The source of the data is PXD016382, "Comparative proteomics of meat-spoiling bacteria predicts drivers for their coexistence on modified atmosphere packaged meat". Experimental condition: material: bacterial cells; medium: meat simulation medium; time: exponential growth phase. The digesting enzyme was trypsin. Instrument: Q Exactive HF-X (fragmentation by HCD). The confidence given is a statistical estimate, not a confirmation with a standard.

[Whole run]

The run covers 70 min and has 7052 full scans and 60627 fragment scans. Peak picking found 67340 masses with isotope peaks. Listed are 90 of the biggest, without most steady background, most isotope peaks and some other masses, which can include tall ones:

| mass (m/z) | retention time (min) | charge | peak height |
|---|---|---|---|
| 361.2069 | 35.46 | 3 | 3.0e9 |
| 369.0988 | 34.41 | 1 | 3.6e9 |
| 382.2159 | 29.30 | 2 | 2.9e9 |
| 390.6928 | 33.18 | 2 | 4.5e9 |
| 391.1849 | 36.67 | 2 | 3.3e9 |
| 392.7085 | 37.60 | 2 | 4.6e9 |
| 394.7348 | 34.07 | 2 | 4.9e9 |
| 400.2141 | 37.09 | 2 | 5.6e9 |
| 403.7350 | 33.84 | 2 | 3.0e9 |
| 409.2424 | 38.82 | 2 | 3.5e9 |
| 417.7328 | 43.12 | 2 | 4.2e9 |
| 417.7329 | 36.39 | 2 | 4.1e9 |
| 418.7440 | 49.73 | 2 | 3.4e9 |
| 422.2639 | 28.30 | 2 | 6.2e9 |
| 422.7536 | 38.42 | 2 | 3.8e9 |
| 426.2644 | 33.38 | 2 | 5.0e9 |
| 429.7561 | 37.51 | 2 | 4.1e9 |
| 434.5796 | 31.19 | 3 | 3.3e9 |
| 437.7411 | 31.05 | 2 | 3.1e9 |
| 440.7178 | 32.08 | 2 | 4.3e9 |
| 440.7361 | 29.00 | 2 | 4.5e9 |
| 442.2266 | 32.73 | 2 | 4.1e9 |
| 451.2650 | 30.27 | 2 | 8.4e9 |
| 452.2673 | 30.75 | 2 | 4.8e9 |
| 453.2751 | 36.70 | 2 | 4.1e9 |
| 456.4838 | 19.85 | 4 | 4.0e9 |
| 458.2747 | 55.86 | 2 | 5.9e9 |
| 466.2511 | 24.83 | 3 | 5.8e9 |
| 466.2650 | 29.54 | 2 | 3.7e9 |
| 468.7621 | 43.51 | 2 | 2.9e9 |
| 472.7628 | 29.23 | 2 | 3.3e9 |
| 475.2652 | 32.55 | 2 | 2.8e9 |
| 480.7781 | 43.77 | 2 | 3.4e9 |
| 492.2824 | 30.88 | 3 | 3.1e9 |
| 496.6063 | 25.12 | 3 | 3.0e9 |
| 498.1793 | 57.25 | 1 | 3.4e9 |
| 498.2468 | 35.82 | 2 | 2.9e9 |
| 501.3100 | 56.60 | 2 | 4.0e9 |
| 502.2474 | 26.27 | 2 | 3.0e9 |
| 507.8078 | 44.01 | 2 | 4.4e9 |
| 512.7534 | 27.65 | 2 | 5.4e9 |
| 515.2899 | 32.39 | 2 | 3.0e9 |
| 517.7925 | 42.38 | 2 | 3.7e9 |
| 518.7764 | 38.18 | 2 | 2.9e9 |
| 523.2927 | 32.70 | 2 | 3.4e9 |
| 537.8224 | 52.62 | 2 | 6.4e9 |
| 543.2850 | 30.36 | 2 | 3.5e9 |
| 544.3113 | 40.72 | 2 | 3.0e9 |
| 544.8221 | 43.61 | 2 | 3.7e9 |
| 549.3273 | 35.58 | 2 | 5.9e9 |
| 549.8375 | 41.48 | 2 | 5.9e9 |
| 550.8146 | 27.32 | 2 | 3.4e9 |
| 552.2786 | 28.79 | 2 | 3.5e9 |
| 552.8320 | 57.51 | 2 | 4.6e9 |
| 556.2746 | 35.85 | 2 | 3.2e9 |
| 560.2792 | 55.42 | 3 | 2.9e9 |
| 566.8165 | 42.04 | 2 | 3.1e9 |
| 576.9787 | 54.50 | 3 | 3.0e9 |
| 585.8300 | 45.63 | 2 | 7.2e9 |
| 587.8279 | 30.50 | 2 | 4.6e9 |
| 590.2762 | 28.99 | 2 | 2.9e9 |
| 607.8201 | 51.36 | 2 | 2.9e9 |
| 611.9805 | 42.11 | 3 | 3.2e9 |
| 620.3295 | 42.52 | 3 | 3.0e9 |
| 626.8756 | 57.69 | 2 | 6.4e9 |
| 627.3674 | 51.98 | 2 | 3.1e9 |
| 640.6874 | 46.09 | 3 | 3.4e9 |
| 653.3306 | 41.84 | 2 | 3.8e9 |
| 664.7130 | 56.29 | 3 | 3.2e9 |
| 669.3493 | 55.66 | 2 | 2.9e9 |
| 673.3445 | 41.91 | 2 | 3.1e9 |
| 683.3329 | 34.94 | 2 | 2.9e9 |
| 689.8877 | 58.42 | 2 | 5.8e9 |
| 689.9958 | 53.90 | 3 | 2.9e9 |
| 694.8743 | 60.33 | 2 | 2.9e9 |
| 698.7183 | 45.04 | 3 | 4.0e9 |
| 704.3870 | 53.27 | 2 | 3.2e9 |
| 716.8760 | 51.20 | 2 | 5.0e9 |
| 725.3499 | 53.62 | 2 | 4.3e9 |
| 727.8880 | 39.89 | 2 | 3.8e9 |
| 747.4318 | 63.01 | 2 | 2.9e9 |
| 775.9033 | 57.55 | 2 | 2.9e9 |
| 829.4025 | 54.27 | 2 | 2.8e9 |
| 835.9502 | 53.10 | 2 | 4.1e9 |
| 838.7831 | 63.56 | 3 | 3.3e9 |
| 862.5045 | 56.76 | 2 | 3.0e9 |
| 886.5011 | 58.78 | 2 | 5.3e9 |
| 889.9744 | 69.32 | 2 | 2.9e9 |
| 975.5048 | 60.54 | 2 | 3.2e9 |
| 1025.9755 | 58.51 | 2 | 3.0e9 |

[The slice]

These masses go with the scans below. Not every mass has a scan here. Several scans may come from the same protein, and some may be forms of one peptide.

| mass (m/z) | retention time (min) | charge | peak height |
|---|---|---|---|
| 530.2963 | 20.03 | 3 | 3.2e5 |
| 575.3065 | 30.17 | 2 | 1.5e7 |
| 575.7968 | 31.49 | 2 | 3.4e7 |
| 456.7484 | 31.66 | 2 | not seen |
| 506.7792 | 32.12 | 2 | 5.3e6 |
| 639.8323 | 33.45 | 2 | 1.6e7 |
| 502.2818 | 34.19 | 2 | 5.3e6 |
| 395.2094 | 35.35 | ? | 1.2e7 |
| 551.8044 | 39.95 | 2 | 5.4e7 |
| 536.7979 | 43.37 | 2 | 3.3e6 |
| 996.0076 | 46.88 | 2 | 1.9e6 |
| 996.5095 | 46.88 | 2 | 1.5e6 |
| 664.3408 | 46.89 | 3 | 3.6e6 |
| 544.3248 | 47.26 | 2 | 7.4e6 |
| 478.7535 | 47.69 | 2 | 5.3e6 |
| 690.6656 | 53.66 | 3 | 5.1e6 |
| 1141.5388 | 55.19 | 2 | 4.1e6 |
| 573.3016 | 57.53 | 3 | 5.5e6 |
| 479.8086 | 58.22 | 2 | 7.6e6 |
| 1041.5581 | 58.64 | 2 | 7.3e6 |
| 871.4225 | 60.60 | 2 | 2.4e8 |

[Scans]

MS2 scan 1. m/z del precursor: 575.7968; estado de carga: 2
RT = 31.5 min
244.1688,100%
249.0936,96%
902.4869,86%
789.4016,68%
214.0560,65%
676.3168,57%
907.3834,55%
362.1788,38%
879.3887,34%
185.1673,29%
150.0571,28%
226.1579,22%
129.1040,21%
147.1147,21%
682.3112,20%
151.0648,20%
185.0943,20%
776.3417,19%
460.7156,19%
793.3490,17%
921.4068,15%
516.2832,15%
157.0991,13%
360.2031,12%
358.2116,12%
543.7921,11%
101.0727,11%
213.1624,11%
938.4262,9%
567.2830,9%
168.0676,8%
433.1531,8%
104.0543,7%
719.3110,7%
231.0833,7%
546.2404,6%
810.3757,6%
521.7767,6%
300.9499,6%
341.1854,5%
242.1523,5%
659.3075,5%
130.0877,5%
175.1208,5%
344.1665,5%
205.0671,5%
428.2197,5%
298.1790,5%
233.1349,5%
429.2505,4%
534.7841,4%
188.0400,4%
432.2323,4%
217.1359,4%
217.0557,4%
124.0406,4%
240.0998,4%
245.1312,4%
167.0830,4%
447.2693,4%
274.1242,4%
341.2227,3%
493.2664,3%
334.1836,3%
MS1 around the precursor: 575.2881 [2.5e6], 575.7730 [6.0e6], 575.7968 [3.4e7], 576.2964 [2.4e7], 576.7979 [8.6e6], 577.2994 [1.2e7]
Assigned peaks:
  101.0727 immonium Q
  129.1040 y1-H2O
  130.0877 y1-NH3
  147.1147 y1
  185.1673 a2
  213.1624 b2
  341.2227 b3
  460.7156 y8-H2O++
  567.2830 y5
  682.3112 y6
  793.3490 y7-NH3
  810.3757 y7
  921.4068 y8-NH3
  938.4262 y8
Call: VLQQN[+0.9840]GSFEK, probable, 85%
Protein: Polyphosphate kinase (ppk, A0AB35G0G9)

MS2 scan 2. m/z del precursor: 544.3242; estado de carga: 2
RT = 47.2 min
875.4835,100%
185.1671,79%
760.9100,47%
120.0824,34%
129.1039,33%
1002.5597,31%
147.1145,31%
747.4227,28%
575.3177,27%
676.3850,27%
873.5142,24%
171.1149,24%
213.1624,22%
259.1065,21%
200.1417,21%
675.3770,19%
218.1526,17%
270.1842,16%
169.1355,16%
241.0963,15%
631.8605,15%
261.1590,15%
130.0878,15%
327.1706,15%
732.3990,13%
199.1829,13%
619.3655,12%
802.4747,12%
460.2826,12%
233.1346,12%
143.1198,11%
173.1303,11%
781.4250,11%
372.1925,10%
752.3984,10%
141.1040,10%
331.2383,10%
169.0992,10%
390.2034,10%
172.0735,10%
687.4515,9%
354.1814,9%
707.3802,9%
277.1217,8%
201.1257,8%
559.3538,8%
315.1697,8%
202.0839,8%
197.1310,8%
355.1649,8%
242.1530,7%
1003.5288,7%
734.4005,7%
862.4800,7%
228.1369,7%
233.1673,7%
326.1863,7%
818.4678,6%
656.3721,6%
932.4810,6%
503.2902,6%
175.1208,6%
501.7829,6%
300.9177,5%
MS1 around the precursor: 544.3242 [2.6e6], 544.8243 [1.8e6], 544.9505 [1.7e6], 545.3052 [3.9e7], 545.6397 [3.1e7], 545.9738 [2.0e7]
Assigned peaks:
  120.0824 immonium F
  175.1208 y1
  185.1671 a2
  213.1624 b2
  242.1530 internal IGA
  270.1842 b3
  619.3655 y5
  676.3850 y6
  747.4227 y7
  818.4678 y8
  875.4835 y9
Call: VIGAAGPSFLR, confident, 99%
Protein: Inositol monophosphatase family protein (KII88_00820, A0AB35FXH3)
Probable co-eluting peptide: IGNSLFEADKVELAK, 3+, precursor 545.31. Ions: y1 147.1145, b2 171.1149, y2 218.1526, y3 331.2383, b4 372.1925, y4 460.2826, y5 559.3538, y6 687.4515, y7 802.4747, y8 873.5142, y9 1002.5597

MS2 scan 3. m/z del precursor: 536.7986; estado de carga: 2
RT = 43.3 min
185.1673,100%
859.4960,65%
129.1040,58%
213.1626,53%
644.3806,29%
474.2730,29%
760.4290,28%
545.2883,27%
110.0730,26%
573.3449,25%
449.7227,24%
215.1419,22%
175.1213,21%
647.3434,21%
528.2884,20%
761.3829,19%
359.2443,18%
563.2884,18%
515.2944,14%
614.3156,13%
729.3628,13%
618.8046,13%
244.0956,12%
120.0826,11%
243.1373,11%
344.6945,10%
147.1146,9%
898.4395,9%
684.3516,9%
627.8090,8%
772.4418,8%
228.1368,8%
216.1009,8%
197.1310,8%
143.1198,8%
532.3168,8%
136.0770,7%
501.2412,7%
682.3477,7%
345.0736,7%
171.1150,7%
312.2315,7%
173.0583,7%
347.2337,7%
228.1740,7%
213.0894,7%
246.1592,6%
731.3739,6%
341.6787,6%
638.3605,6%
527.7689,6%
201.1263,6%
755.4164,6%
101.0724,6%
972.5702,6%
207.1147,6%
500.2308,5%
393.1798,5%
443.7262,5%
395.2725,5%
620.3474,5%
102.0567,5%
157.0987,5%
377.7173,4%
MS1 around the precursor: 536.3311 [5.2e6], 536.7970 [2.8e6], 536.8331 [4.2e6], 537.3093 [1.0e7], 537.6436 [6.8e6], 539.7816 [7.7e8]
Assigned peaks: none made
Call: not identified

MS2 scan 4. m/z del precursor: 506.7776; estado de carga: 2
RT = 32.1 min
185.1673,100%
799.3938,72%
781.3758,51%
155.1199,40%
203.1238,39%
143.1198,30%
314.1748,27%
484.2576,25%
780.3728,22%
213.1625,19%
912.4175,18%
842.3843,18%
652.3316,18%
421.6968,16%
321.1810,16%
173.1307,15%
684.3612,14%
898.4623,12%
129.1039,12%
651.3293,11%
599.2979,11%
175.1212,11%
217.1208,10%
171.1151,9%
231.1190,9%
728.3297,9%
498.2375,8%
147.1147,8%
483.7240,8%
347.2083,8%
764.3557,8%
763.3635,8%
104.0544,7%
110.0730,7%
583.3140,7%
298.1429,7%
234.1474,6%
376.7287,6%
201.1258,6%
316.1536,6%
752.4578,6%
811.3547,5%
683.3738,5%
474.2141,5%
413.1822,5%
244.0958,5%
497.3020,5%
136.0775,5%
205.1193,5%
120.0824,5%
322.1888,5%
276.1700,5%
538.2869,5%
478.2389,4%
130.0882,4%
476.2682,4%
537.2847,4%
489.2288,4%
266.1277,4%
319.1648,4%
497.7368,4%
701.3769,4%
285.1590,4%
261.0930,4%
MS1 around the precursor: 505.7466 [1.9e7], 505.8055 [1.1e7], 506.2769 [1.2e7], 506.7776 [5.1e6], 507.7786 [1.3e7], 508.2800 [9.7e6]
Assigned peaks: none made
Call: unknown

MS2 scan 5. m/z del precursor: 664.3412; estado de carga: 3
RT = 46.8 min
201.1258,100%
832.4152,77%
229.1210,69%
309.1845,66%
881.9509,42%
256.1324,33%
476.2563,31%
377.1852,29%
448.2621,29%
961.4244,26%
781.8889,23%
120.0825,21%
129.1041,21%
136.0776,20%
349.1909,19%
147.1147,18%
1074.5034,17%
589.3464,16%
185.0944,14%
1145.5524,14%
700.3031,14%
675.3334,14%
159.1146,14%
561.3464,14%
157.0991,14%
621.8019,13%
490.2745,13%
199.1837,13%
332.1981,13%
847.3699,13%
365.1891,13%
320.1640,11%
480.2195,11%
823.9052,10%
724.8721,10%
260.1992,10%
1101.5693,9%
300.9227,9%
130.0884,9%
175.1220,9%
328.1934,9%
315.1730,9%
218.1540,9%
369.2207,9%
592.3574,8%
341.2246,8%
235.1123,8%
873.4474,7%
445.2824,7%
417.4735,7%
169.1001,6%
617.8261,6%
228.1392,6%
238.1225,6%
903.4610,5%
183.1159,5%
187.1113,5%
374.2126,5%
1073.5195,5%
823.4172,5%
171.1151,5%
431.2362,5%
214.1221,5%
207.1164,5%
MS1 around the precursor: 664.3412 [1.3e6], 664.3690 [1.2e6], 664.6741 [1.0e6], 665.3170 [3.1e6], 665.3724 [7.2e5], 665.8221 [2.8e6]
Assigned peaks:
  120.0825 immonium F
  129.1041 y1-H2O
  130.0884 y1-NH3
  147.1147 y1
  201.1258 a2
  218.1540 y2
  229.1210 b2
  315.1730 y3-NH3
  328.1934 b3
  332.1981 y3
  445.2824 y4
  592.3574 y5
  617.8261 y10++
  675.3334 y11++
  724.8721 y12++
  781.8889 y13++
  823.4172 y14-H2O++
  823.9052 y14-NH3++
  832.4152 y14++
  881.9509 y15++
Call: DLVTNVDRDNEQFLNAK, confident, 99%
Protein: Inositol monophosphatase family protein (KII88_00820, A0AB35FXH3)

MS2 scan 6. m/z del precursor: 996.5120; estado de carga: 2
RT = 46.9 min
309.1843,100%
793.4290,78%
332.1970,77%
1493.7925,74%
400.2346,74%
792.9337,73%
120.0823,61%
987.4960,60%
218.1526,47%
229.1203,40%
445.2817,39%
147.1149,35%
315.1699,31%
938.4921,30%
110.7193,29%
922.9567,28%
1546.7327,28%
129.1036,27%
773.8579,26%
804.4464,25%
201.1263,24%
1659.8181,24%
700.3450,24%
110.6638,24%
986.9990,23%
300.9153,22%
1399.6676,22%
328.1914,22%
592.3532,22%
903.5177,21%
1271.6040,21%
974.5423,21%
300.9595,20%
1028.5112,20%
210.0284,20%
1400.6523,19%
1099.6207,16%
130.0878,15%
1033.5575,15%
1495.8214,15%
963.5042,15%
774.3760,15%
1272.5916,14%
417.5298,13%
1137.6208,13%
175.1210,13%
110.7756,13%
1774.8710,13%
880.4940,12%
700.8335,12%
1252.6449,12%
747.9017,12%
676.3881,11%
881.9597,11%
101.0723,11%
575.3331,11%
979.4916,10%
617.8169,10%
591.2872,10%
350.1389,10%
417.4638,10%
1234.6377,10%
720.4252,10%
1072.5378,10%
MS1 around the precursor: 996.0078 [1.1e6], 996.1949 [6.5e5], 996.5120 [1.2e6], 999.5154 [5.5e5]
Assigned peaks:
  101.0723 immonium Q
  120.0823 immonium F
  129.1036 y1-H2O
  130.0878 y1-NH3
  147.1149 y1
  201.1263 a2
  218.1526 y2
  229.1203 b2
  315.1699 y3-NH3
  328.1914 b3
  332.1970 y3
  445.2817 y4
  575.3331 y5-NH3
  592.3532 y5
  617.8169 y10++
  881.9597 y15++
  922.9567 b16++
  938.4921 y16++
  963.5042 y8
  986.9990 precursor-H2O++
  987.4960 precursor-NH3++
  1028.5112 b9
  1234.6377 y10
  1271.6040 b11
  1399.6676 b12
  1546.7327 b13
  1659.8181 b14
Call: DLVTNVDRDNEQFLNAK picked at isotope +1, confident, 99%
Protein: Inositol monophosphatase family protein (KII88_00820, A0AB35FXH3)

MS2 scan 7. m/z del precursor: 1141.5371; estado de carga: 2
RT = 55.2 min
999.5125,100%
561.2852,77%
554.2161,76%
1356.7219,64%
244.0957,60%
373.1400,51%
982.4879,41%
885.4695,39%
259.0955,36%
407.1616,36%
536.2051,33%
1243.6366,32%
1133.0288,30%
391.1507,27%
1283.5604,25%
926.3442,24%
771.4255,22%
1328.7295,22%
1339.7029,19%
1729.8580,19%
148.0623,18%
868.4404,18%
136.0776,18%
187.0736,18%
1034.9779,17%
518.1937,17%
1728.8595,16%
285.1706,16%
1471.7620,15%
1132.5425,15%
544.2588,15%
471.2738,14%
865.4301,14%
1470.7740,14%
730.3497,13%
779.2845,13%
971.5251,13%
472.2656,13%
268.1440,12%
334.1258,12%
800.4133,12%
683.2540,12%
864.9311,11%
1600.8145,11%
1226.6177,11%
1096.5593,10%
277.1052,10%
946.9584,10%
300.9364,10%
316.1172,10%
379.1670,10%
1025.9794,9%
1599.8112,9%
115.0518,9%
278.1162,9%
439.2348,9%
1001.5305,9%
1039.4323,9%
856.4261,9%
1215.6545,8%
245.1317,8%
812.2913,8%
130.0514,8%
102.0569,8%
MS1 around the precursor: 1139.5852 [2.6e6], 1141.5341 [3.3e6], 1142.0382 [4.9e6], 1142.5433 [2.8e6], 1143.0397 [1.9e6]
Assigned peaks:
  102.0569 immonium E
  115.0518 internal GG
  130.0514 y1-H2O
  136.0776 immonium Y
  148.0623 y1
  187.0736 internal GE
  244.0957 internal NE
  245.1317 internal PF
  259.0955 y2-H2O
  268.1440 b2-NH3
  277.1052 y2
  278.1162 internal YGG
  285.1706 b2
  316.1172 y3-H2O
  334.1258 y3
  373.1400 y4-H2O
  391.1507 y4
  407.1616 internal EYGG
  439.2348 internal PLNN
  536.2051 y5-H2O
  544.2588 b4-NH3
  554.2161 y5
  561.2852 b4
  683.2540 y6
  730.3497 internal PFINEE
  771.4255 b6
  800.4133 b13++
  856.4261 b14-NH3++
  864.9311 b14++
  865.4301 b14++ isotope
  868.4404 b7-NH3
  885.4695 b7
  926.3442 y8
  982.4879 b8-NH3
  999.5125 b8
  1039.4323 y9
  1096.5593 b9
  1132.5425 precursor-H2O++
  1133.0288 precursor-NH3++
  1226.6177 b10-NH3
  1243.6366 b10
  1283.5604 y11
  1328.7295 a11
  1339.7029 b11-NH3
  1356.7219 b11
  1470.7740 b12
  1599.8112 b13
  1600.8145 b13 isotope
  1728.8595 b14
  1729.8580 b14 isotope
Call: QRFEPLNNPFINEEYGGEE, confident, 99%
Protein: Polyphosphate kinase (ppk, A0AB35G0G9)

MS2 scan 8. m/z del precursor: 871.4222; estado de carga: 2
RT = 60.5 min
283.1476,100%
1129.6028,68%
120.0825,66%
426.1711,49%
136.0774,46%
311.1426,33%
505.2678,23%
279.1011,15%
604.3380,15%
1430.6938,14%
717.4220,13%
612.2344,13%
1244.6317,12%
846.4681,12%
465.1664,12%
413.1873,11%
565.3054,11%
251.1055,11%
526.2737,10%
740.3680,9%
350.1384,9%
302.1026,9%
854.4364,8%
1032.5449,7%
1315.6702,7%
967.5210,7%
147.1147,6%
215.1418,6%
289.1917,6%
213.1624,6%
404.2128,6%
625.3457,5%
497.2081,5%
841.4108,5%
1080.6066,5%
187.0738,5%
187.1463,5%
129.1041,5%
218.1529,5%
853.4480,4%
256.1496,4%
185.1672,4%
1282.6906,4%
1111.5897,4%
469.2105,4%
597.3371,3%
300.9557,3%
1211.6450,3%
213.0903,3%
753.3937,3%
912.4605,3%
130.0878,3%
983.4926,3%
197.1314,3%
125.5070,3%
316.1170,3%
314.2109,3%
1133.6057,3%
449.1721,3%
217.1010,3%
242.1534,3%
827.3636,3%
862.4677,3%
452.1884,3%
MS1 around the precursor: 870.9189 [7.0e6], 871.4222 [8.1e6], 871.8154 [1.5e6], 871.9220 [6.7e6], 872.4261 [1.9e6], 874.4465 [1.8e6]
Assigned peaks: none made
Call: unidentified

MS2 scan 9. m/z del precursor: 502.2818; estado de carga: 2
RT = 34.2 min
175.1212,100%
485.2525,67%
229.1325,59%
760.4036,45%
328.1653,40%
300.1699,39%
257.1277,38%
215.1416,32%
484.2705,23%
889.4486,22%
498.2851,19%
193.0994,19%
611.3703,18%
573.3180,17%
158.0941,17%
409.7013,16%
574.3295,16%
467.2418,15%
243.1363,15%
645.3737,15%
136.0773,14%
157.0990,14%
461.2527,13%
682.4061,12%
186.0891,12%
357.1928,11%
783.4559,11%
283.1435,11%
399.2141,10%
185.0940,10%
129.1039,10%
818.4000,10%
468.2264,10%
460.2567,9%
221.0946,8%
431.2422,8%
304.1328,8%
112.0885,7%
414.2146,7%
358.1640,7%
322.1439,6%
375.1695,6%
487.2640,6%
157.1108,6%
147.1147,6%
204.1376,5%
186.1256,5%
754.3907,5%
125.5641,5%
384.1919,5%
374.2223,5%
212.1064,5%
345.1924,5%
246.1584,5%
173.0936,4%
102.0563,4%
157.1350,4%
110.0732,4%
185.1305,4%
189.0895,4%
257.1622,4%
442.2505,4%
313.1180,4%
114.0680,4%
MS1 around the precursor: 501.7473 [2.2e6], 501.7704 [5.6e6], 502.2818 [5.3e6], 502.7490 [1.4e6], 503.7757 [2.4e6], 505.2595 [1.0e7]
Assigned peaks: none made
Call: unknown

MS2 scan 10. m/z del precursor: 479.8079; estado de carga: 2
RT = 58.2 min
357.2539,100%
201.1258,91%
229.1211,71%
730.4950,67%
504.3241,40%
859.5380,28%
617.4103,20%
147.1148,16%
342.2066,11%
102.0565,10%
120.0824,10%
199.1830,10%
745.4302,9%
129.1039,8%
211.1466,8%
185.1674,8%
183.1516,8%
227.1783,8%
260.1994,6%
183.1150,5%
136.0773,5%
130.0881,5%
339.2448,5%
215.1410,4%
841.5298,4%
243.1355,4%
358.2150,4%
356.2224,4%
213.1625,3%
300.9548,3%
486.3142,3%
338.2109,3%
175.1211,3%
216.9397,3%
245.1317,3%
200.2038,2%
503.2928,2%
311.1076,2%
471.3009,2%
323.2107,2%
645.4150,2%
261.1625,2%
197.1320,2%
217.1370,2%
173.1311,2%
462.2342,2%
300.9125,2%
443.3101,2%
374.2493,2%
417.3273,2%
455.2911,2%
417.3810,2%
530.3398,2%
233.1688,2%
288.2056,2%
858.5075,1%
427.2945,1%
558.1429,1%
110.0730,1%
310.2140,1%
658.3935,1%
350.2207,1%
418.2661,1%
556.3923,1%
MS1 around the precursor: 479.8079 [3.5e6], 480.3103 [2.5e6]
Assigned peaks:
  102.0565 immonium E
  120.0824 immonium F
  129.1039 y1-H2O
  130.0881 y1-NH3
  147.1148 y1
  183.1516 internal PL-CO
  199.1830 internal LL-CO
  201.1258 a2
  211.1466 internal PL
  215.1410 internal EL-CO
  217.1370 internal FP-CO
  227.1783 internal LL
  229.1211 b2
  233.1688 internal LF-CO
  243.1355 internal EL
  245.1317 internal FP
  260.1994 y2
  261.1625 internal LF
  338.2109 internal ELL-H2O
  339.2448 y3-H2O
  342.2066 b3
  356.2224 internal ELL
  357.2539 y3
  358.2150 internal LFP
  374.2493 internal LLF
  427.2945 a4
  455.2911 b4
  471.3009 internal LLFP
  486.3142 y4-H2O
  503.2928 internal ELLF
  504.3241 y4
  617.4103 y5
  730.4950 y6
  841.5298 y7-H2O
  859.5380 y7
Call: VELLFPLK, confident, 99%
Protein: Polyphosphate kinase (ppk, A0AB35G0G9)

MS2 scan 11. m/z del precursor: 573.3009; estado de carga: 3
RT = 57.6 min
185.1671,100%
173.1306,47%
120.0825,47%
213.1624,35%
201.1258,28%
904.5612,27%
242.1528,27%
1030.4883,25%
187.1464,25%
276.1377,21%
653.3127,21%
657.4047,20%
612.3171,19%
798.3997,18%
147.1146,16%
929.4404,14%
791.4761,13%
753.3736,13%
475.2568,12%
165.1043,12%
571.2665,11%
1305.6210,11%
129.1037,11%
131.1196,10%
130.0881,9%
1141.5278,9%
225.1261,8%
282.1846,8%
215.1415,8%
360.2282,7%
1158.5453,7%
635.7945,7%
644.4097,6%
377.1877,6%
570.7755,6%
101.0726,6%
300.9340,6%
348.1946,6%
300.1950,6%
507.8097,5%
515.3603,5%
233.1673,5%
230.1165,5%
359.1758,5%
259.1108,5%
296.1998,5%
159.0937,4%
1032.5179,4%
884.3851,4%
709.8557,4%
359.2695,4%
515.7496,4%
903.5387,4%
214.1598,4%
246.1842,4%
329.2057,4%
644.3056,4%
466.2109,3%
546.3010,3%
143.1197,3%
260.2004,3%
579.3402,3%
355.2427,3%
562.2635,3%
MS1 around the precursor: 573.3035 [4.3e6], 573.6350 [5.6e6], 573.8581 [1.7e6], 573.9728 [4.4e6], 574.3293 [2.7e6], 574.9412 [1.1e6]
Assigned peaks:
  101.0726 immonium Q
  120.0825 immonium F
  129.1037 y1-H2O
  130.0881 y1-NH3
  147.1146 y1
  159.0937 immonium W
  173.1306 internal LS-CO
  185.1671 a2
  201.1258 internal LS
  213.1624 b2
  230.1165 internal QT
  246.1842 y2
  276.1377 internal FQ
  282.1846 b3-H2O
  300.1950 b3
  348.1946 internal SIF
  359.1758 internal FQT-H2O
  360.2282 y3
  377.1877 internal FQT
  466.2109 internal HDNV
  475.2568 y4
  515.7496 y8++
  570.7755 y9-H2O++
  571.2665 y9-NH3++
  612.3171 y5
  644.3056 y10-H2O++
  653.3127 y10++
  709.8557 y11++
  753.3736 y12++
  798.3997 y6
  929.4404 y7
  1030.4883 y8
  1141.5278 y9-NH3
  1158.5453 y9
  1305.6210 y10
Call: VLSIFQTMWHDNVK, confident, 99%
Protein: Polyphosphate kinase (ppk, A0AB35G0G9)

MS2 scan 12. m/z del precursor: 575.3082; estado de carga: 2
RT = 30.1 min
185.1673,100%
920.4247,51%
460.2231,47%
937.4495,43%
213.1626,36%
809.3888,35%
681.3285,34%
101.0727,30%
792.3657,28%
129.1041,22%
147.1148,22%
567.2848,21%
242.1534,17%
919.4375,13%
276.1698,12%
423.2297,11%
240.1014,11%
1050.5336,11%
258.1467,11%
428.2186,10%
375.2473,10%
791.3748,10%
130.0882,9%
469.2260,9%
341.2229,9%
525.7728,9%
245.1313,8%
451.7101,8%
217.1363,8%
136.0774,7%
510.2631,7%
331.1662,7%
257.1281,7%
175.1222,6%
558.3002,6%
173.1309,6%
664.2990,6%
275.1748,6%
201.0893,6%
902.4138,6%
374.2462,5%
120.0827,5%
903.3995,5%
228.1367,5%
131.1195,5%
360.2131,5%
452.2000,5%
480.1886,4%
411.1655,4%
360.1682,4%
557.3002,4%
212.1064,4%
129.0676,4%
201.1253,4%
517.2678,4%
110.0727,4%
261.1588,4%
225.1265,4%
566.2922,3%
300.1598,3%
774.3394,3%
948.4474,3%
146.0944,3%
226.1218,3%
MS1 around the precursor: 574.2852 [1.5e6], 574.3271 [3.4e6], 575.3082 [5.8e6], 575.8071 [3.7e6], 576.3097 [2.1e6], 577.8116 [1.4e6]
Against scan 1, this peptide measures about 0.98 Da lighter. Recurring here: scan 1's b2, b3, y1 and y5. Moved by the same mass: scan 1's y6 to 681.3285, y7 to 809.3888, y8 to 937.4495.
Assigned peaks:
  101.0727 immonium Q
  120.0827 immonium F
  129.1041 y1-H2O
  130.0882 y1-NH3
  147.1148 y1
  185.1673 a2
  213.1626 b2
  242.1534 internal LQ
  257.1281 internal QQ
  258.1467 y2-H2O
  341.2229 b3
  423.2297 y3
  460.2231 y8-H2O++
  469.2260 y8++
  510.2631 y4
  525.7728 y9++
  567.2848 y5
  664.2990 y6-NH3
  681.3285 y6
  791.3748 y7-H2O
  792.3657 y7-NH3
  809.3888 y7
  919.4375 y8-H2O
  920.4247 y8-NH3
  937.4495 y8
  1050.5336 y9
Call: VLQQNGSFEK, confident, 99%
Protein: Polyphosphate kinase (ppk, A0AB35G0G9)

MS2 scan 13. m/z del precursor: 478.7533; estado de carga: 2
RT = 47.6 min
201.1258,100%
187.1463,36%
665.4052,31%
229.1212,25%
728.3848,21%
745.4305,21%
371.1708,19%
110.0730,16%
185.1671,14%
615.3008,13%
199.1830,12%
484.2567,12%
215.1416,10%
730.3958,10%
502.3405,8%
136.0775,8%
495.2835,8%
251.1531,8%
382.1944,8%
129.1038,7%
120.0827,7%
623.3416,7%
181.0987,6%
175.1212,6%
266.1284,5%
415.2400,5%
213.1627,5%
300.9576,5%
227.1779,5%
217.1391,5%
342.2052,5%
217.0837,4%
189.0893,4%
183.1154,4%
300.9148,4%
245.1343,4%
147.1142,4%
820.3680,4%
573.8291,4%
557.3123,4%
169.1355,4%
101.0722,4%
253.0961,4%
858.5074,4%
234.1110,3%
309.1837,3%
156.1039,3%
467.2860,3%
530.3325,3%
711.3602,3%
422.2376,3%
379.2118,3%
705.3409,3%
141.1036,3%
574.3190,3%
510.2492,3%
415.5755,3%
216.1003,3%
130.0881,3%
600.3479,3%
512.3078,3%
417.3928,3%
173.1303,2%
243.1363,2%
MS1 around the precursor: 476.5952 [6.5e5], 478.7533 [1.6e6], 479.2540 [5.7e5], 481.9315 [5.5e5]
Assigned peaks:
  101.0722 immonium Q
  110.0730 immonium H
  199.1830 internal IL-CO
  201.1258 a2
  216.1003 y2-H2O
  217.0837 y2-NH3
  217.1391 internal LM-CO
  227.1779 internal IL
  229.1212 b2
  234.1110 y2
  245.1343 internal LM
  251.1531 internal LH
  266.1284 internal HQ
  342.2052 b3
  371.1708 y3
  379.2118 internal LHQ
  382.1944 internal MLH
  484.2567 y4
  495.2835 internal LMLH
  615.3008 y5
  711.3602 y6-NH3
  728.3848 y6
Call: DILMLHQS, confident, 99%
Protein: Inositol monophosphatase family protein (KII88_00820, A0AB35FXH3)

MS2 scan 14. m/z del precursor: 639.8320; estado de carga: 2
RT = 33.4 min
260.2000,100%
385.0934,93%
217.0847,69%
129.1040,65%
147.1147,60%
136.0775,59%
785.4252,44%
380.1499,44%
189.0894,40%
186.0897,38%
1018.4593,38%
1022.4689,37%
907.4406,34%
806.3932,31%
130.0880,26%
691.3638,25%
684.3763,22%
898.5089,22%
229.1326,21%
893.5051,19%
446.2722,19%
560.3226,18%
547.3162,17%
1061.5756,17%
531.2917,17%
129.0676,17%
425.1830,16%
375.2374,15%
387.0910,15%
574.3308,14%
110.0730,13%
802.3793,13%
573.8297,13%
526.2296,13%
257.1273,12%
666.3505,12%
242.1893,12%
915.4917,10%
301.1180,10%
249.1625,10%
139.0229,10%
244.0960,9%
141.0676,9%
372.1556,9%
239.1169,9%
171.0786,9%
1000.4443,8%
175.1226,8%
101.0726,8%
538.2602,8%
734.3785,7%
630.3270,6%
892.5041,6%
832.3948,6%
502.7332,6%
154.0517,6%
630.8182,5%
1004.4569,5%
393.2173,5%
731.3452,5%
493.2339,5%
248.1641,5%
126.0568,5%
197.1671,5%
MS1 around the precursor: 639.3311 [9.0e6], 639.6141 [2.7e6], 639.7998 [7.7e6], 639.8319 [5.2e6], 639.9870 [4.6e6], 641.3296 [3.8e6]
Assigned peaks: none made
Call: no peptide assigned

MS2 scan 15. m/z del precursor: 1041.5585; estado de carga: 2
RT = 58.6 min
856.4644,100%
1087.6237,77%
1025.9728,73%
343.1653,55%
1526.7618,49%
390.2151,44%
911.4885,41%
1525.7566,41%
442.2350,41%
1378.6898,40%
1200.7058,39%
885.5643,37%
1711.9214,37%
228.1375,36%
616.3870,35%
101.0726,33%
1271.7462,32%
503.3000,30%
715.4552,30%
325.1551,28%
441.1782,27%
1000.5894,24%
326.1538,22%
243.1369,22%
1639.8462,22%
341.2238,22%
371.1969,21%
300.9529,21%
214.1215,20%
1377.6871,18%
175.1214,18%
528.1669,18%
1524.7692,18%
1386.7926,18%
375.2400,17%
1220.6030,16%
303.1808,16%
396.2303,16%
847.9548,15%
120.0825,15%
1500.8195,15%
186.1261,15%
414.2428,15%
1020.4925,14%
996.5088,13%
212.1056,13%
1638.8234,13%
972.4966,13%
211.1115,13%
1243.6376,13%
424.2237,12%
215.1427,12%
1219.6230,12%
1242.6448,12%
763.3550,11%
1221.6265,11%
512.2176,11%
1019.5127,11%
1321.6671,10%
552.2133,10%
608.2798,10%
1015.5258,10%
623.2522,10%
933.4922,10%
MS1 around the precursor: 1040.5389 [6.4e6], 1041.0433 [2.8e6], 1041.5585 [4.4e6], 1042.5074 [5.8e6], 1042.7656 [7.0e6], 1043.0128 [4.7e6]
Assigned peaks:
  101.0726 immonium Q
  175.1214 y1
  212.1056 internal PN
  215.1427 a2
  243.1369 b2
  303.1808 y3
  371.1969 b3
  390.2151 y4
  441.1782 internal PNND
  503.3000 y5
  512.2176 internal PNNDA
  616.3870 y6
  715.4552 y7
  847.9548 y17-NH3++
  856.4644 y17++
  885.5643 y9
  911.4885 y18-H2O++
  1000.5894 y10
  1087.6237 y11
  1200.7058 y12
  1271.7462 y13
  1500.8195 y15
  1711.9214 y17
Call: LEQPNNDALSDGIVLLSGAR, confident, 99%
Protein: Inositol monophosphatase family protein (KII88_00820, A0AB35FXH3)

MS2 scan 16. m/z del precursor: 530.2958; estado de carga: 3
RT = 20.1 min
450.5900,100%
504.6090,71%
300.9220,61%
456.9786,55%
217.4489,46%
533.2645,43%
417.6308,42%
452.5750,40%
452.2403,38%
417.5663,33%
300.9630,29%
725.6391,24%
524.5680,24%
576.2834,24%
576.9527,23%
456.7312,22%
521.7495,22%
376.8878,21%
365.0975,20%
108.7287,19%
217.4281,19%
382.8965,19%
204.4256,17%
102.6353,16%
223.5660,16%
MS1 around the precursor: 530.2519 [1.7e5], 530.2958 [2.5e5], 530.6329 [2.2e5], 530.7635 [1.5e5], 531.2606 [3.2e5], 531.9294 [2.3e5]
Assigned peaks: none made
Call: no confident match

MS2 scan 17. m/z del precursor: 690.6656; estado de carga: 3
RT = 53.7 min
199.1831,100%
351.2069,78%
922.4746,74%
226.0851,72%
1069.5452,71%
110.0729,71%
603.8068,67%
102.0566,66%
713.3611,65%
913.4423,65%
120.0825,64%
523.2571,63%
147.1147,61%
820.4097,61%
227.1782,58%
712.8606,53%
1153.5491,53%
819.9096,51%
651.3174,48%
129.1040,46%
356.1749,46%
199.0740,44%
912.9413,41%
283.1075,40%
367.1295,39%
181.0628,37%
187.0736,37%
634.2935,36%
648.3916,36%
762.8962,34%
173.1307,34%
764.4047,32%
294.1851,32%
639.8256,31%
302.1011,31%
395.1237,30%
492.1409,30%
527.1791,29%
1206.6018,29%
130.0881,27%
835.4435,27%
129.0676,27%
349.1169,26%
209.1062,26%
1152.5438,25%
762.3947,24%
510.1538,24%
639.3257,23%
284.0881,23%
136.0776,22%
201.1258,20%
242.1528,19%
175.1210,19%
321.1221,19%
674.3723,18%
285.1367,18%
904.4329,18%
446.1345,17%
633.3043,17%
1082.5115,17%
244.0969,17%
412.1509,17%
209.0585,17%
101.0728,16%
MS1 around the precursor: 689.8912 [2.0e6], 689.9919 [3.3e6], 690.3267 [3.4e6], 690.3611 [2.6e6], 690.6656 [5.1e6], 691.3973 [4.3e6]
Assigned peaks: none made
Call: unidentified

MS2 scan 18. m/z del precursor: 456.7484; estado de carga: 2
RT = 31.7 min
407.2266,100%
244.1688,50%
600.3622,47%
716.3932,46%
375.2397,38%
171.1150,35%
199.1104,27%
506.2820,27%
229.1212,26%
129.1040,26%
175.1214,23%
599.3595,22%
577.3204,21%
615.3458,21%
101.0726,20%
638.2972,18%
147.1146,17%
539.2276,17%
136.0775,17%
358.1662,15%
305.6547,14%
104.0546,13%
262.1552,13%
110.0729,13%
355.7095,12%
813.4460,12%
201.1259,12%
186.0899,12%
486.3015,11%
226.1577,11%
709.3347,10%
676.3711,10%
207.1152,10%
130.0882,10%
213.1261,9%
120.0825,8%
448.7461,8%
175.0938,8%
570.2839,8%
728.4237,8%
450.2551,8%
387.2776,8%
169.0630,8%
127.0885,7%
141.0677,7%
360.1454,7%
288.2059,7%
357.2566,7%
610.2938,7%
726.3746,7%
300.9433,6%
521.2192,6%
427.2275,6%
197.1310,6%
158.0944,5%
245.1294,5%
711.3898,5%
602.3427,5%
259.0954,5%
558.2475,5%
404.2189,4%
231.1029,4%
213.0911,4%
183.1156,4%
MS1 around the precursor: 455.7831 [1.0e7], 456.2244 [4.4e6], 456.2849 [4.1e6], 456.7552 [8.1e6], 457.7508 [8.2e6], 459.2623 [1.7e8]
Assigned peaks: none made
Call: no confident match

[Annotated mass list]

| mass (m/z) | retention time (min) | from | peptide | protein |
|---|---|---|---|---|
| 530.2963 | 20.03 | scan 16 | unlabelled | - |
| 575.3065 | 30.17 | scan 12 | VLQQNGSFEK | ppk |
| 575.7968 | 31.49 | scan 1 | VLQQN[+0.9840]GSFEK | ppk |
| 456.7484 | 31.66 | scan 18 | unlabelled | - |
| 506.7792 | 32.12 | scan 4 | unlabelled | - |
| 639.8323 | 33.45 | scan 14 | unlabelled | - |
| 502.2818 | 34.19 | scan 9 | unlabelled | - |
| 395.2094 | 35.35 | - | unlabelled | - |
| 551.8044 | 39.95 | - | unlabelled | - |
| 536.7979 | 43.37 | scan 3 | unlabelled | - |
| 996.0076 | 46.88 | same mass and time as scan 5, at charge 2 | DLVTNVDRDNEQFLNAK | Inositol monophosphatase family protein (A0AB35FXH3) |
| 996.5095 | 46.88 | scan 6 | DLVTNVDRDNEQFLNAK picked at isotope +1 | Inositol monophosphatase family protein (A0AB35FXH3) |
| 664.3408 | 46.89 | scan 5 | DLVTNVDRDNEQFLNAK | Inositol monophosphatase family protein (A0AB35FXH3) |
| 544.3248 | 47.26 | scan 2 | VIGAAGPSFLR | Inositol monophosphatase family protein (A0AB35FXH3) |
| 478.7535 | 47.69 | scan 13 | DILMLHQS | Inositol monophosphatase family protein (A0AB35FXH3) |
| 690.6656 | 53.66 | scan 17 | unlabelled | - |
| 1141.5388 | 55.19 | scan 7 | QRFEPLNNPFINEEYGGEE | ppk |
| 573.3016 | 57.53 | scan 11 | VLSIFQTMWHDNVK | ppk |
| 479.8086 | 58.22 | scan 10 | VELLFPLK | ppk |
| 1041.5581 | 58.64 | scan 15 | LEQPNNDALSDGIVLLSGAR | Inositol monophosphatase family protein (A0AB35FXH3) |
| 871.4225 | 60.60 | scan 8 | unlabelled | - |

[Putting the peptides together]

- Scans 1, 7, 10, 11 and 12: 4 peptides of Polyphosphate kinase (ppk, A0AB35G0G9). These scans cover residues 619-626, 634-647, 650-659 and 696-714 of its 714 residues.
- Scans 2, 5, 6, 13 and 15: 4 peptides of Inositol monophosphatase family protein (KII88_00820, A0AB35FXH3). These scans cover residues 44-60, 147-166, 186-196 and 254-261 of its 261 residues.